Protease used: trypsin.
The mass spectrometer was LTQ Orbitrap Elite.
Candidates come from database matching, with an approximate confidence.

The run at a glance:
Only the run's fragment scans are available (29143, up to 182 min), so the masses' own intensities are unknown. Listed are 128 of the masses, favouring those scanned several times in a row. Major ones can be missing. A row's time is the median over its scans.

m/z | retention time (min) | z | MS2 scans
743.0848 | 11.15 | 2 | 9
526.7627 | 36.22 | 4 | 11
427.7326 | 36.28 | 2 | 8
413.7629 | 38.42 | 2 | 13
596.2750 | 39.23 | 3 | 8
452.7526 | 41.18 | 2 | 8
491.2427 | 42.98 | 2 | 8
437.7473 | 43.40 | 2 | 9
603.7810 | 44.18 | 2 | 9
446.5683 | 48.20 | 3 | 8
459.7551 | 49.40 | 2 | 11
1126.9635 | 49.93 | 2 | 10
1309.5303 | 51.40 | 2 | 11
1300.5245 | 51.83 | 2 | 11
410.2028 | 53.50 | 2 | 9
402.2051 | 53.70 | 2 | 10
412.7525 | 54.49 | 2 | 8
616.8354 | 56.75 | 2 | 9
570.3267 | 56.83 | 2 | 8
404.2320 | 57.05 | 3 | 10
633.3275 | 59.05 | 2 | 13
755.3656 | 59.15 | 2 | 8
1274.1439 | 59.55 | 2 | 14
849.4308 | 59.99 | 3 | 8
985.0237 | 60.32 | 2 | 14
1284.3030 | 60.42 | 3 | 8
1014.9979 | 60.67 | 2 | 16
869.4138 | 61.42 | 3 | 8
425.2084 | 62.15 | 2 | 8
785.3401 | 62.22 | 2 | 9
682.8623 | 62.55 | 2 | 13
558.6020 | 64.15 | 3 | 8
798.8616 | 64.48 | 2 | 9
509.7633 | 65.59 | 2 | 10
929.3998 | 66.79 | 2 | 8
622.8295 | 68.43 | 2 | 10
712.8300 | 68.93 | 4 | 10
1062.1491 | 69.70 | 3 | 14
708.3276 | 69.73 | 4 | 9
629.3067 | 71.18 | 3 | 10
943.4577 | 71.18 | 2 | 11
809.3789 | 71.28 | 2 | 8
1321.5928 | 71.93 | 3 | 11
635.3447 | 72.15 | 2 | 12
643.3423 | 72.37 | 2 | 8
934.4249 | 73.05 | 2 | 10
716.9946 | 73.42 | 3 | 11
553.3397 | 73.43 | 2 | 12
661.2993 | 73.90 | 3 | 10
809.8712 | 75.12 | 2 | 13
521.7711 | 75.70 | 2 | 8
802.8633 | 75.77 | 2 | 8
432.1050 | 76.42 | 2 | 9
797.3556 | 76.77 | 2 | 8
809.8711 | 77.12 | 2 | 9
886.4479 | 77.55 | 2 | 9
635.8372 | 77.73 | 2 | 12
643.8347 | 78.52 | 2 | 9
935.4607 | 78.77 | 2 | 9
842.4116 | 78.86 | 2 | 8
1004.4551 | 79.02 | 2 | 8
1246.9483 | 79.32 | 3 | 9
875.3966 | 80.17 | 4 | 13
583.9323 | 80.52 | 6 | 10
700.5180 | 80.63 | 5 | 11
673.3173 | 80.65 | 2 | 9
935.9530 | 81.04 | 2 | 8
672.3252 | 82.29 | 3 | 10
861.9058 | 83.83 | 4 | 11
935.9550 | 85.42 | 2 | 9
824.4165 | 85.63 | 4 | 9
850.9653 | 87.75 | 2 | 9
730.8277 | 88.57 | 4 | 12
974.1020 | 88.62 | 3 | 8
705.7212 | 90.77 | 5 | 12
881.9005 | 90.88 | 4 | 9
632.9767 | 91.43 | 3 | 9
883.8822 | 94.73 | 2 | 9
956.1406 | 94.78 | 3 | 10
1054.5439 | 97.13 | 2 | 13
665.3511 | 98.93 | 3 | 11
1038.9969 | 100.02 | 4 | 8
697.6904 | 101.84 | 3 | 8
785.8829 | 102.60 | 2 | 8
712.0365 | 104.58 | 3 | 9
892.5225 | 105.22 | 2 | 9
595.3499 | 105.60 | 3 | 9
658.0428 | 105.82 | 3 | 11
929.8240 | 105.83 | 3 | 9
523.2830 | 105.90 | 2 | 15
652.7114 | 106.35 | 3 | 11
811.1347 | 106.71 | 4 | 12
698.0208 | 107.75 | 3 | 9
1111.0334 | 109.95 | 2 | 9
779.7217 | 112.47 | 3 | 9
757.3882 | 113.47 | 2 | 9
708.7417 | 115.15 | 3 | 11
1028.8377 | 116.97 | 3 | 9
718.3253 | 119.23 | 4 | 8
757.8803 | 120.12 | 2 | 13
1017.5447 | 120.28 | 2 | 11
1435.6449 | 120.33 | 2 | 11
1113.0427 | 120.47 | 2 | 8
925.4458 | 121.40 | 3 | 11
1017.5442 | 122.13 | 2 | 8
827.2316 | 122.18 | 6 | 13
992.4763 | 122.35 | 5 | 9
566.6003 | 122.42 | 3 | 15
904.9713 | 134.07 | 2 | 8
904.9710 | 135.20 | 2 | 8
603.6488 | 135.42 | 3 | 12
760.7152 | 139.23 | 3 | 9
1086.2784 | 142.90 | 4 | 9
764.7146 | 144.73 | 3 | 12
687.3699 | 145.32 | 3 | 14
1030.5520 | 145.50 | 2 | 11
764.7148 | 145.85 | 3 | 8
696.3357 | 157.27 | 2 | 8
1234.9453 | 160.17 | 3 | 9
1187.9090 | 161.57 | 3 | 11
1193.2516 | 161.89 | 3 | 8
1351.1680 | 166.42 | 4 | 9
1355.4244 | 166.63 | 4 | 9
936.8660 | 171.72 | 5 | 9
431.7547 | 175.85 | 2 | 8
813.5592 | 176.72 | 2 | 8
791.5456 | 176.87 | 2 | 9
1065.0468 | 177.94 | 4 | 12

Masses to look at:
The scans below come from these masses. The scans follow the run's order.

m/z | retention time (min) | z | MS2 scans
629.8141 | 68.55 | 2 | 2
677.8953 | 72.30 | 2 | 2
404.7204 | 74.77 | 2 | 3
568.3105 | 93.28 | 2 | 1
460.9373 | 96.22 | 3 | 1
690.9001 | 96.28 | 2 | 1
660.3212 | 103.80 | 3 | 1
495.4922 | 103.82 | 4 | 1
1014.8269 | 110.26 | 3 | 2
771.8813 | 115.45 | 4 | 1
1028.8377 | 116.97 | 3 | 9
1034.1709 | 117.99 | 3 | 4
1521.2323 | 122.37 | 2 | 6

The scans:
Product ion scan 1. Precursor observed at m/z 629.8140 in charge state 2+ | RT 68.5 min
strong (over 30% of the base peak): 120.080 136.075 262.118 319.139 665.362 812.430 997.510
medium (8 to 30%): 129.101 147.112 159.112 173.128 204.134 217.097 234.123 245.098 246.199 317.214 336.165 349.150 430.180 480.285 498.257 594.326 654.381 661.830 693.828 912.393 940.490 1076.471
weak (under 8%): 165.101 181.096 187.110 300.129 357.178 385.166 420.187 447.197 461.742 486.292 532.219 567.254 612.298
Candidate peptides:
1. FNGQFANYAVK, almost certain, 99%
Fragment ions:
| m/z | ion |
|---|---|
| 812.430 | y7 |
| 997.510 | y9 |
| 120.080 | F immonium |
| 665.362 | y6 |
| 262.118 | b2 |
| 319.139 | b3 |
| 136.075 | Y immonium |
| 594.326 | y5 |
| 129.101 | y1-H2O |
| 147.112 | y1 |
| 940.490 | y8 |
| 317.214 | y3 |
| 430.180 | b4-NH3 |
| 234.123 | a2 |
| 480.285 | y4 |
| 349.150 | internal ANY |
| 447.197 | b4 |
| 420.187 | internal ANYA |
| 300.129 | internal NGQ |

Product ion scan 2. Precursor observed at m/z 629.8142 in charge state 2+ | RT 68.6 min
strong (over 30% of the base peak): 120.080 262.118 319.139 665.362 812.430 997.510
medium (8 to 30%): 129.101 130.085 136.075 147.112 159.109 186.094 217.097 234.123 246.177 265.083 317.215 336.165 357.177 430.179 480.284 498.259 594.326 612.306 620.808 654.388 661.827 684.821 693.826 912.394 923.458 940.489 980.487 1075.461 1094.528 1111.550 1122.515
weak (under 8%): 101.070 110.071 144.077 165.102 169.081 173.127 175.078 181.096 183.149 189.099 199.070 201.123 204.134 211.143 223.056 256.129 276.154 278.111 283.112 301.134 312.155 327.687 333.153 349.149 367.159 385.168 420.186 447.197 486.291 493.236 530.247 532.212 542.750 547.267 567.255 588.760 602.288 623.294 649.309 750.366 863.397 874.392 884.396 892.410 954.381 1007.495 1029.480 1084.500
The same precursor as scan 1 and at about the same time. Shared peaks include that scan's y1, y3, y4, y5, y6, y7, y8 and y9.
Candidate peptides:
1. FNGQFANYAVK, almost certain, 99%
Fragment ions:
| m/z | ion |
|---|---|
| 812.430 | y7 |
| 997.510 | y9 |
| 120.080 | F immonium |
| 665.362 | y6 |
| 319.139 | b3 |
| 262.118 | b2 |
| 136.075 | Y immonium |
| 594.326 | y5 |
| 147.112 | y1 |
| 129.101 | y1-H2O |
| 430.179 | b4-NH3 |
| 1111.550 | y10 |
| 940.489 | y8 |
| 317.215 | y3 |
| 246.177 | y2 |
| 234.123 | a2 |
| 480.284 | y4 |
| 980.487 | y9-NH3 |
| 1094.528 | y10-NH3 |
| 923.458 | y8-NH3 |
| 620.808 | precursor-H2O^2 |
| 130.085 | y1-NH3 |
| 447.197 | b4 |
| 420.186 | internal ANYA |
| 349.149 | internal ANY |
| 301.134 | b3-H2O |
| 333.153 | internal GQF |
| 278.111 | internal NY |
| 101.070 | Q immonium |

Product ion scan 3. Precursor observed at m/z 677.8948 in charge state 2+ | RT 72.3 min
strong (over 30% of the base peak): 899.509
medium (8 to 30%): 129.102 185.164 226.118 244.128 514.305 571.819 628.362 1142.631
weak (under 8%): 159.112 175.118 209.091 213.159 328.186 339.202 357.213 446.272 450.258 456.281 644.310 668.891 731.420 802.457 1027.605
Candidate peptides:
1. VLDKPAWVSIAR, almost certain, 99%
Fragment ions:
| m/z | ion |
|---|---|
| 899.509 | y8 |
| 244.128 | internal DK |
| 1142.631 | y10 |
| 514.305 | y9^2 |
| 185.164 | a2 |
| 571.819 | y10^2 |
| 628.362 | y11^2 |
| 328.186 | b3 |
| 802.457 | y7 |
| 213.159 | b2 |
| 731.420 | y6 |
| 450.258 | y8^2 |
| 1027.605 | y9 |
| 668.891 | precursor-H2O^2 |
| 357.213 | internal LDK |
| 446.272 | y4 |
| 456.281 | b4 |
| 175.118 | y1 |

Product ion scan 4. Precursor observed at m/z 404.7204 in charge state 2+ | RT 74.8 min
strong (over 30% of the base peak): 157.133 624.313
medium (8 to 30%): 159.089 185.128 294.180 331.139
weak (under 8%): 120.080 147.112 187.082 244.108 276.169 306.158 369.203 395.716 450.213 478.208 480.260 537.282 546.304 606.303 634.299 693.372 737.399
Candidate peptides:
1. ALSGWFK, about even, 50%
2. AISGWFK, about even, 50%
Fragment ions, taking the likeliest candidate:
| m/z | ion |
|---|---|
| 624.313 | y5 |
| 157.133 | a2 |
| 331.139 | internal SGW |
| 294.180 | y2 |
| 185.128 | b2 |
| 159.089 | W immonium |
| 537.282 | y4 |
| 480.260 | y3 |
| 737.399 | y6 |
| 147.112 | y1 |
| 478.208 | internal SGWF |
| 276.169 | y2-H2O |
| 606.303 | y5-H2O |
| 244.108 | internal GW |
| 120.080 | F immonium |
| 395.716 | precursor-H2O^2 |
| 369.203 | y6^2 |

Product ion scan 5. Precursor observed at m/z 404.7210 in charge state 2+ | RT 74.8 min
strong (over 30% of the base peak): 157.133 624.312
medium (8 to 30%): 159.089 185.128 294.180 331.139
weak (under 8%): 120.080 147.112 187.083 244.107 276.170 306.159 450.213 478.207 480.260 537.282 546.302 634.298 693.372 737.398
Candidate peptides:
1. ALSGWFK, about even, 50%
2. AISGWFK, about even, 50%
Fragment ions, taking the likeliest candidate:
| m/z | ion |
|---|---|
| 624.312 | y5 |
| 157.133 | a2 |
| 294.180 | y2 |
| 331.139 | internal SGW |
| 185.128 | b2 |
| 159.089 | W immonium |
| 537.282 | y4 |
| 480.260 | y3 |
| 737.398 | y6 |
| 147.112 | y1 |
| 478.207 | internal SGWF |
| 276.170 | y2-H2O |
| 244.107 | internal GW |
| 120.080 | F immonium |

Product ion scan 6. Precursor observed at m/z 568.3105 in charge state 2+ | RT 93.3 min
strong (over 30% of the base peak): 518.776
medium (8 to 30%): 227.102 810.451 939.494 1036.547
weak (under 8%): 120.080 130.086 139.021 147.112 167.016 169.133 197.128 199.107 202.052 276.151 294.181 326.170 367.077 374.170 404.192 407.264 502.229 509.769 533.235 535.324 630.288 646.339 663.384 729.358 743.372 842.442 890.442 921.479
Candidate peptides:
1. VPEFQQIFK, almost certain, 99%
Fragment ions:
| m/z | ion |
|---|---|
| 518.776 | y8^2 |
| 939.494 | y7 |
| 810.451 | y6 |
| 1036.547 | y8 |
| 227.102 | internal PE |
| 294.181 | y2 |
| 199.107 | internal PE-CO |
| 630.288 | internal PEFQQ |
| 743.372 | internal PEFQQI |
| 169.133 | a2 |
| 663.384 | y5 |
| 509.769 | y8-H2O^2 |
| 147.112 | y1 |
| 197.128 | b2 |
| 535.324 | y4 |
| 374.170 | internal PEF |
| 120.080 | F immonium |
| 407.264 | y3 |
| 502.229 | internal PEFQ |
| 729.358 | b6 |
| 326.170 | b3 |
| 404.192 | internal FQQ |
| 921.479 | y7-H2O |
| 842.442 | b7 |
| 130.086 | y1-NH3 |
| 533.235 | internal EFQQ |

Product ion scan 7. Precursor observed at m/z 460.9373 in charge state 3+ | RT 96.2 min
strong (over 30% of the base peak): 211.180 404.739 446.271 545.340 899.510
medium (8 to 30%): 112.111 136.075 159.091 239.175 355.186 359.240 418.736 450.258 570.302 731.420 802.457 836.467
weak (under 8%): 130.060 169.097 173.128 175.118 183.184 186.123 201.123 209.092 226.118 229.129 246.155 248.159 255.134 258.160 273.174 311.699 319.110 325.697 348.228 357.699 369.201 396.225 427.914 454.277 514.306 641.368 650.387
Compared with scan 3, the neutral mass is about 26.02 Da heavier. The peaks in common include that scan's y1, y4, y6, y7, y8, y8^2 and y9^2. Moved by the same mass: that scan's b2 to 239.175.
Candidate peptides:
1. (+26.02)-VLDKPAWVSIAR, about even, 55%
Fragment ions:
| m/z | ion |
|---|---|
| 446.271 | y4 |
| 545.340 | y5 |
| 211.180 | a2 |
| 899.510 | y8 |
| 731.420 | y6 |
| 450.258 | y8^2 |
| 418.736 | b7^2 |
| 239.175 | b2 |
| 159.091 | W immonium |
| 359.240 | y3 |
| 802.457 | y7 |
| 836.467 | b7 |
| 246.155 | y2 |
| 175.118 | y1 |
| 650.387 | b6 |
| 514.306 | y9^2 |
| 229.129 | y2-NH3 |
| 169.097 | internal PA |
| 357.699 | y6-NH3^2 |
| 173.128 | internal SI-CO |
| 325.697 | b6^2 |
| 201.123 | internal SI |
| 273.174 | y5^2 |

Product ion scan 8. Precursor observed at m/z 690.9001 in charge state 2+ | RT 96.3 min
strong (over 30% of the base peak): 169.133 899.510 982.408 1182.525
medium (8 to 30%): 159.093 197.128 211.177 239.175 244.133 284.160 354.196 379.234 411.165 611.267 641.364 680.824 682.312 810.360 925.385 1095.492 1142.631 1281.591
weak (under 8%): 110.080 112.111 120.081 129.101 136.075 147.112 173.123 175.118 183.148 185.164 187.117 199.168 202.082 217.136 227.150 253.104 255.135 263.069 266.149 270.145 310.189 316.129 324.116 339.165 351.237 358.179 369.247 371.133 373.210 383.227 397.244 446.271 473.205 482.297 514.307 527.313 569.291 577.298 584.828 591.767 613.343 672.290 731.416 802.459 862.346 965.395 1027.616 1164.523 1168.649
Against scan 3, the neutral mass is about 26.01 Da heavier. Shared peaks include that scan's y1, y4, y6, y7, y8, y9, y9^2 and y10. Shifted by that mass: that scan's b2 to 239.175, b3 to 354.196, b4 to 482.297.
Candidate peptides:
1. (+26.02)-VLDKPAWVSIAR, about even, 60%
Fragment ions:
| m/z | ion |
|---|---|
| 899.510 | y8 |
| 211.177 | a2 |
| 1142.631 | y10 |
| 354.196 | b3 |
| 239.175 | b2 |
| 159.093 | W immonium |
| 514.307 | y9^2 |
| 482.297 | b4 |
| 731.416 | y6 |
| 802.459 | y7 |
| 175.118 | y1 |
| 1027.616 | y9 |
| 446.271 | y4 |

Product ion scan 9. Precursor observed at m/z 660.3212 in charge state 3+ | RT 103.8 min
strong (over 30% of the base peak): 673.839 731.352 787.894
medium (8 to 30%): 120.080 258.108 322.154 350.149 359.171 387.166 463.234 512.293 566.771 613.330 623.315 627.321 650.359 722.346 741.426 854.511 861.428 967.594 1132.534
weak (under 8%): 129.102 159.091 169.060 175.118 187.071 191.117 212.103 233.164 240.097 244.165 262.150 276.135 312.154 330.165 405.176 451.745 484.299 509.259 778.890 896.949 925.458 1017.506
Candidate peptides:
1. EGAFLDTLDDFKDHISR, almost certain, 99%
Fragment ions:
| m/z | ion |
|---|---|
| 731.352 | y12^2 |
| 787.894 | y13^2 |
| 673.839 | y11^2 |
| 861.428 | y14^2 |
| 120.080 | F immonium |
| 387.166 | b4-H2O |
| 722.346 | y12-H2O^2 |
| 623.315 | y10^2 |
| 566.771 | y9^2 |
| 1132.534 | y9 |
| 512.293 | y4 |
| 258.108 | b3 |
| 627.321 | y5 |
| 187.071 | b2 |
| 778.890 | y13-H2O^2 |
| 896.949 | y15^2 |
| 1017.506 | y8 |
| 925.458 | y16^2 |
| 451.745 | y7^2 |
| 509.259 | y8^2 |
| 262.150 | y2 |
| 169.060 | b2-H2O |
| 330.165 | internal LDT |
| 405.176 | b4 |
| 240.097 | b3-H2O |
| 312.154 | internal LDT-H2O |
| 276.135 | internal GAF |
| 175.118 | y1 |

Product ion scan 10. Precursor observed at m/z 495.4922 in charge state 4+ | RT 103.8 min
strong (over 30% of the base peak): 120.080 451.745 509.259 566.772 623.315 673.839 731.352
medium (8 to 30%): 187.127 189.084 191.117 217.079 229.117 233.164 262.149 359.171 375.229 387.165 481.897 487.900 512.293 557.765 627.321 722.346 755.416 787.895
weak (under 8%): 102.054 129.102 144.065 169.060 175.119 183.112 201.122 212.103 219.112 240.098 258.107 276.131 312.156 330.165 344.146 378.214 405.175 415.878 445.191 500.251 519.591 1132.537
Same neutral mass as scan 9, at another charge and at about the same time. Recurring here: that scan's y7^2, y8^2, y9, y9^2, y10^2, y11^2, y12^2 and y13^2.
Candidate peptides:
1. EGAFLDTLDDFKDHISR, almost certain, 99%
Fragment ions:
| m/z | ion |
|---|---|
| 566.772 | y9^2 |
| 120.080 | F immonium |
| 731.352 | y12^2 |
| 623.315 | y10^2 |
| 673.839 | y11^2 |
| 451.745 | y7^2 |
| 509.259 | y8^2 |
| 627.321 | y5 |
| 722.346 | y12-H2O^2 |
| 512.293 | y4 |
| 387.165 | b4-H2O |
| 787.895 | y13^2 |
| 557.765 | y9-H2O^2 |
| 229.117 | internal LD |
| 755.416 | y6 |
| 487.900 | y12^3 |
| 262.149 | y2 |
| 191.117 | internal AF-CO |
| 1132.537 | y9 |
| 312.156 | internal LDT-H2O |
| 500.251 | b5-H2O |
| 201.122 | internal IS |
| 330.165 | internal LDT |
| 169.060 | b2-H2O |
| 378.214 | y6^2 |
| 258.107 | b3 |
| 219.112 | internal AF |
| 445.191 | internal DTLD |
| 415.878 | y10^3 |
| 344.146 | internal LDD |
| 175.119 | y1 |
| 405.175 | b4 |
| 276.131 | internal GAF |
| 102.054 | a1 |
| 240.098 | b3-H2O |
| 183.112 | internal IS-H2O |

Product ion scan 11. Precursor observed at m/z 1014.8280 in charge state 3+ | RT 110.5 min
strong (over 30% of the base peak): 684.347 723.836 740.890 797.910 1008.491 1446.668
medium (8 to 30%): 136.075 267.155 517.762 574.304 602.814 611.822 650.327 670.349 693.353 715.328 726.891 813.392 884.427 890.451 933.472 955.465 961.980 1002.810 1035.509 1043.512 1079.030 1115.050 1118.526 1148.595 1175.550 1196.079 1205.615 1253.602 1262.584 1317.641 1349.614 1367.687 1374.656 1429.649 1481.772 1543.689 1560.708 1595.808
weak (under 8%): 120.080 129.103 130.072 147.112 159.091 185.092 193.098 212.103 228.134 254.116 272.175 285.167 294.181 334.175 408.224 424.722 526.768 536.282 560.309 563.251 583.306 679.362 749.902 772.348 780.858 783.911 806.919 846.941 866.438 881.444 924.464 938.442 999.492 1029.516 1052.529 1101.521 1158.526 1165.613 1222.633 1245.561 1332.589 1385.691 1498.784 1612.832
Candidate peptides:
1. QRPGQGLEWIGDIYPGSGSTNYNEKFK with an M+1 precursor, highly likely, 90%
Fragment ions:
| m/z | ion |
|---|---|
| 1008.491 | precursor-H2O^3 |
| 602.814 | b11-H2O^2 |
| 1595.808 | b14-H2O |
| 517.762 | b9-H2O^2 |
| 1374.656 | b25^2 |
| 574.304 | b10-H2O^2 |
| 1043.512 | y8 |
| 611.822 | b11^2 |
| 136.075 | Y immonium |
| 1205.615 | b11-NH3 |
| 267.155 | b2-H2O |
| 1148.595 | b10-NH3 |
| 1035.509 | b9-NH3 |
| 294.181 | y2 |
| 1052.529 | b9 |
| 1222.633 | b11 |
| 1165.613 | b10 |
| 924.464 | y7-H2O |
| 159.091 | W immonium |
| 424.722 | b8-H2O^2 |
| 285.167 | b2 |
| 147.112 | y1 |
| 526.768 | b9^2 |
| 583.306 | b10^2 |
| 129.103 | y1-H2O |
| 120.080 | F immonium |

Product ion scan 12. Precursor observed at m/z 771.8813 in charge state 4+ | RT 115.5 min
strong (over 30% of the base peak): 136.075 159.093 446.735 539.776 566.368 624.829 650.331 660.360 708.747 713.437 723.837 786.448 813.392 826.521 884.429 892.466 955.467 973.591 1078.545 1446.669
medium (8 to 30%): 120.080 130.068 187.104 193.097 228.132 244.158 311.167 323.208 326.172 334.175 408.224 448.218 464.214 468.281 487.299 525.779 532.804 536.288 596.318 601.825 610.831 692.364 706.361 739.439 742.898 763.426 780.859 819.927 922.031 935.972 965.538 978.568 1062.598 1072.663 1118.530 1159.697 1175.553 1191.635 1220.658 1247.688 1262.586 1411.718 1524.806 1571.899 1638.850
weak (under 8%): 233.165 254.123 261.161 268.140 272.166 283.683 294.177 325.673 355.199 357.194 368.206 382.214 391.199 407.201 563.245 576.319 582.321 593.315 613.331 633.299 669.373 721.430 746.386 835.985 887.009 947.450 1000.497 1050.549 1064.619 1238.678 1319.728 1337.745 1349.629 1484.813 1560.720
Candidate peptides:
1. (+26.02)-QRPGQGLEWIGRIAPGSGSTYYNEM(+15.99)FK, less likely, 20%
2. (+26.02)-QRPGQGLEWIGRIAP(+15.99)GSGSTYYNEMFK, less likely, 15%
Fragment ions, taking the likeliest candidate:
| m/z | ion |
|---|---|
| 892.466 | b8 |
| 539.776 | b9^2 |
| 1078.545 | b9 |
| 159.093 | W immonium |
| 136.075 | Y immonium |
| 624.829 | b11^2 |
| 650.331 | b6 |
| 446.735 | b8^2 |
| 763.426 | b7 |
| 596.318 | b10^2 |
| 1191.635 | b10 |
| 692.364 | b20^3 |
| 120.080 | F immonium |
| 947.450 | y17^2 |
| 382.214 | b7^2 |
| 325.673 | b6^2 |
| 357.194 | internal WIG |
| 1050.549 | a9 |
| 593.315 | b5 |

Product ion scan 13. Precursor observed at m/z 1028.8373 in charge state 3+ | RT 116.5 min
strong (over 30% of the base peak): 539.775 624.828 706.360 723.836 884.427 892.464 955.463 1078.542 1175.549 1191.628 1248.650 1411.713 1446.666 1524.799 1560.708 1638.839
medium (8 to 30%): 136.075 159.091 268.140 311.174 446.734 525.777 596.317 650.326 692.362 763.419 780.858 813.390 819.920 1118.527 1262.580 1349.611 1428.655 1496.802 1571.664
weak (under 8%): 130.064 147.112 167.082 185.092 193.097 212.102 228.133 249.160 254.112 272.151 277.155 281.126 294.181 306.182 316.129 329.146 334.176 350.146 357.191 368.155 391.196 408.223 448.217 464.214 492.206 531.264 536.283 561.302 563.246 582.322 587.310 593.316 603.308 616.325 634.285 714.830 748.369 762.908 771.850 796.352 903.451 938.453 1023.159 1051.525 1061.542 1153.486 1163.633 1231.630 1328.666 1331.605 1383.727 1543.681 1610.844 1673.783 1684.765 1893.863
Candidate peptides:
1. (+26.02)-QRPGQGLEWIGRIAPGSGSTYYNEM(+15.99)FK, less likely, 20%
2. (+26.02)-QRPGQGLEWIGRIAP(+15.99)GSGSTYYNEMFK, less likely, 10%
Fragment ions, taking the likeliest candidate:
| m/z | ion |
|---|---|
| 624.828 | b11^2 |
| 539.775 | b9^2 |
| 1248.650 | b11 |
| 892.464 | b8 |
| 1191.628 | b10 |
| 1078.542 | b9 |
| 136.075 | Y immonium |
| 596.317 | b10^2 |
| 159.091 | W immonium |
| 763.419 | b7 |
| 446.734 | b8^2 |
| 1163.633 | a10 |
| 1023.159 | precursor-NH3^3 |
| 1893.863 | y17 |
| 294.181 | y2 |
| 531.264 | b9-NH3^2 |
| 1231.630 | b11-NH3 |
| 593.316 | b5 |
| 357.191 | internal WIG |
| 147.112 | y1 |
| 587.310 | b10-H2O^2 |
| 277.155 | y2-NH3 |

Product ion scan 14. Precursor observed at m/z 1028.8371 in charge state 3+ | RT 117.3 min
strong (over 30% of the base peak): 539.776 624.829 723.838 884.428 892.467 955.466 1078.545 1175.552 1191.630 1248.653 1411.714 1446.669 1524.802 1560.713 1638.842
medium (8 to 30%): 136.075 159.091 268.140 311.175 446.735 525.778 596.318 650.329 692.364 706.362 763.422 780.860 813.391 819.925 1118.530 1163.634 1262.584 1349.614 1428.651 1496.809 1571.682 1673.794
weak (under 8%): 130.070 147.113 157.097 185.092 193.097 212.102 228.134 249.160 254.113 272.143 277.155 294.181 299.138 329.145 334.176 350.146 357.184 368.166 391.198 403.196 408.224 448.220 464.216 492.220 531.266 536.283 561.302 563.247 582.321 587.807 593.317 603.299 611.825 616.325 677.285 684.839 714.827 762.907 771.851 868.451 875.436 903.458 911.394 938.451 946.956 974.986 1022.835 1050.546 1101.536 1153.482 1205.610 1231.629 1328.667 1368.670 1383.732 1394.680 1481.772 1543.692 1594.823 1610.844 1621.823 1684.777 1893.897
Candidate peptides:
1. (+26.02)-QRPGQGLEWIGRIAPGSGSTYYNEM(+15.99)FK, less likely, 20%
2. (+26.02)-QRPGQGLEWIGRIAP(+15.99)GSGSTYYNEMFK, less likely, 10%
Fragment ions, taking the likeliest candidate:
| m/z | ion |
|---|---|
| 624.829 | b11^2 |
| 1248.653 | b11 |
| 892.467 | b8 |
| 1191.630 | b10 |
| 539.776 | b9^2 |
| 1078.545 | b9 |
| 136.075 | Y immonium |
| 596.318 | b10^2 |
| 159.091 | W immonium |
| 763.422 | b7 |
| 446.735 | b8^2 |
| 1163.634 | a10 |
| 1022.835 | precursor-H2O^3 |
| 1893.897 | y17 |
| 593.317 | b5 |
| 294.181 | y2 |
| 1231.629 | b11-NH3 |
| 587.807 | b10-NH3^2 |
| 531.266 | b9-NH3^2 |
| 147.113 | y1 |
| 875.436 | b8-NH3 |
| 277.155 | y2-NH3 |
| 299.138 | internal PGSG |
| 1050.546 | a9 |

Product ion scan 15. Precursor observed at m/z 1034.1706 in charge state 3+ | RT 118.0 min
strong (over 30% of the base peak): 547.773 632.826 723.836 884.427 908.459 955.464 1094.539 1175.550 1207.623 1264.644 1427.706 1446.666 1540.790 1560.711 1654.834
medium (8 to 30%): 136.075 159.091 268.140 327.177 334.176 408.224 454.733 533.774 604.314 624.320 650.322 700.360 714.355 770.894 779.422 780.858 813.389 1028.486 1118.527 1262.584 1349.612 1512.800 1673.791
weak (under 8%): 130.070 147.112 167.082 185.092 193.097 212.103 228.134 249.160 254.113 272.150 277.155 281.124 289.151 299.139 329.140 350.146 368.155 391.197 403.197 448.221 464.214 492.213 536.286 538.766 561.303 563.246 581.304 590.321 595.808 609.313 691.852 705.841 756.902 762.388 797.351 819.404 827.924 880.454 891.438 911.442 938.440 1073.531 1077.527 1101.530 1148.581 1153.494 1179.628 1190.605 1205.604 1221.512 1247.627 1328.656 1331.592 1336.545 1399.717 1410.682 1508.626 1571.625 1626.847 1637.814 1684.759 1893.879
Candidate peptides:
1. (+42.01)-QRPGQGLEWIGRIAPGSGSTYYNEM(+15.99)FK, less likely, 20%
2. (+42.01)-QRPGQGLEWIGRIAP(+15.99)GSGSTYYNEMFK, less likely, 10%
3. (+42.01)-QRPGQGLEWIGIRAPGSGSTYYNEM(+15.99)FK, less likely, 5%
Fragment ions, taking the likeliest candidate:
| m/z | ion |
|---|---|
| 632.826 | b11^2 |
| 1264.644 | b11 |
| 1207.623 | b10 |
| 908.459 | b8 |
| 1094.539 | b9 |
| 547.773 | b9^2 |
| 136.075 | Y immonium |
| 604.314 | b10^2 |
| 159.091 | W immonium |
| 1028.486 | precursor-NH3^3 |
| 327.177 | b2 |
| 779.422 | b7 |
| 454.733 | b8^2 |
| 1179.628 | a10 |
| 1893.879 | y17 |
| 609.313 | b5 |
| 1247.627 | b11-NH3 |
| 891.438 | b8-NH3 |
| 1190.605 | b10-NH3 |
| 938.440 | y17-H2O^2 |
| 538.766 | b9-H2O^2 |
| 595.808 | b10-NH3^2 |
| 762.388 | b7-NH3 |
| 147.112 | y1 |
| 277.155 | y2-NH3 |

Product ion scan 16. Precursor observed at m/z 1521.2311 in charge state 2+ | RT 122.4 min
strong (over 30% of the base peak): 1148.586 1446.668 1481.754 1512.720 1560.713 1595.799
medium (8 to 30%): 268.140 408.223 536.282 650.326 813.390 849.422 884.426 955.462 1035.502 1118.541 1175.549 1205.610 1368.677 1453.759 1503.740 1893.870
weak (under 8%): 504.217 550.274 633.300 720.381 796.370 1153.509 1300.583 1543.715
Candidate peptides:
1. (-17.03)-QRPGQGLEWIGRIAPGSGSTYYNEM(+15.99)FK, highly likely, 85%
Fragment ions:
| m/z | ion |
|---|---|
| 1512.720 | precursor-NH3^2 |
| 1148.586 | b10 |
| 849.422 | b8 |
| 1035.502 | b9 |
| 1205.610 | b11 |
| 1893.870 | y17 |
| 268.140 | b2 |
| 720.381 | b7 |
| 550.274 | b5 |

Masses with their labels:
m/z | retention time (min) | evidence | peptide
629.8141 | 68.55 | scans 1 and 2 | FNGQFANYAVK
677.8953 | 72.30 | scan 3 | VLDKPAWVSIAR
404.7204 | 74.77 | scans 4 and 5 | ALSGWFK (I or L uncertain)
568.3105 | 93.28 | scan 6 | VPEFQQIFK
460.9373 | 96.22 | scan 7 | (+26.02)-VLDKPAWVSIAR (uncertain)
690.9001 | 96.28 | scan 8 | (+26.02)-VLDKPAWVSIAR (uncertain)
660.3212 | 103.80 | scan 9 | EGAFLDTLDDFKDHISR
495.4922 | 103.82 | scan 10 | EGAFLDTLDDFKDHISR
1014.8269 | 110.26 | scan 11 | QRPGQGLEWIGDIYPGSGSTNYNEKFK with an M+1 precursor
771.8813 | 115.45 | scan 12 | (+26.02)-QRPGQGLEWIGRIAPGSGSTYYNEM(+15.99)FK (only a guess)
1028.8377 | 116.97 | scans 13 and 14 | (+26.02)-QRPGQGLEWIGRIAPGSGSTYYNEM(+15.99)FK (only a guess)
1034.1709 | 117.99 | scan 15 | (+42.01)-QRPGQGLEWIGRIAPGSGSTYYNEM(+15.99)FK (only a guess)
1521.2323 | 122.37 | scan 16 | (-17.03)-QRPGQGLEWIGRIAPGSGSTYYNEM(+15.99)FK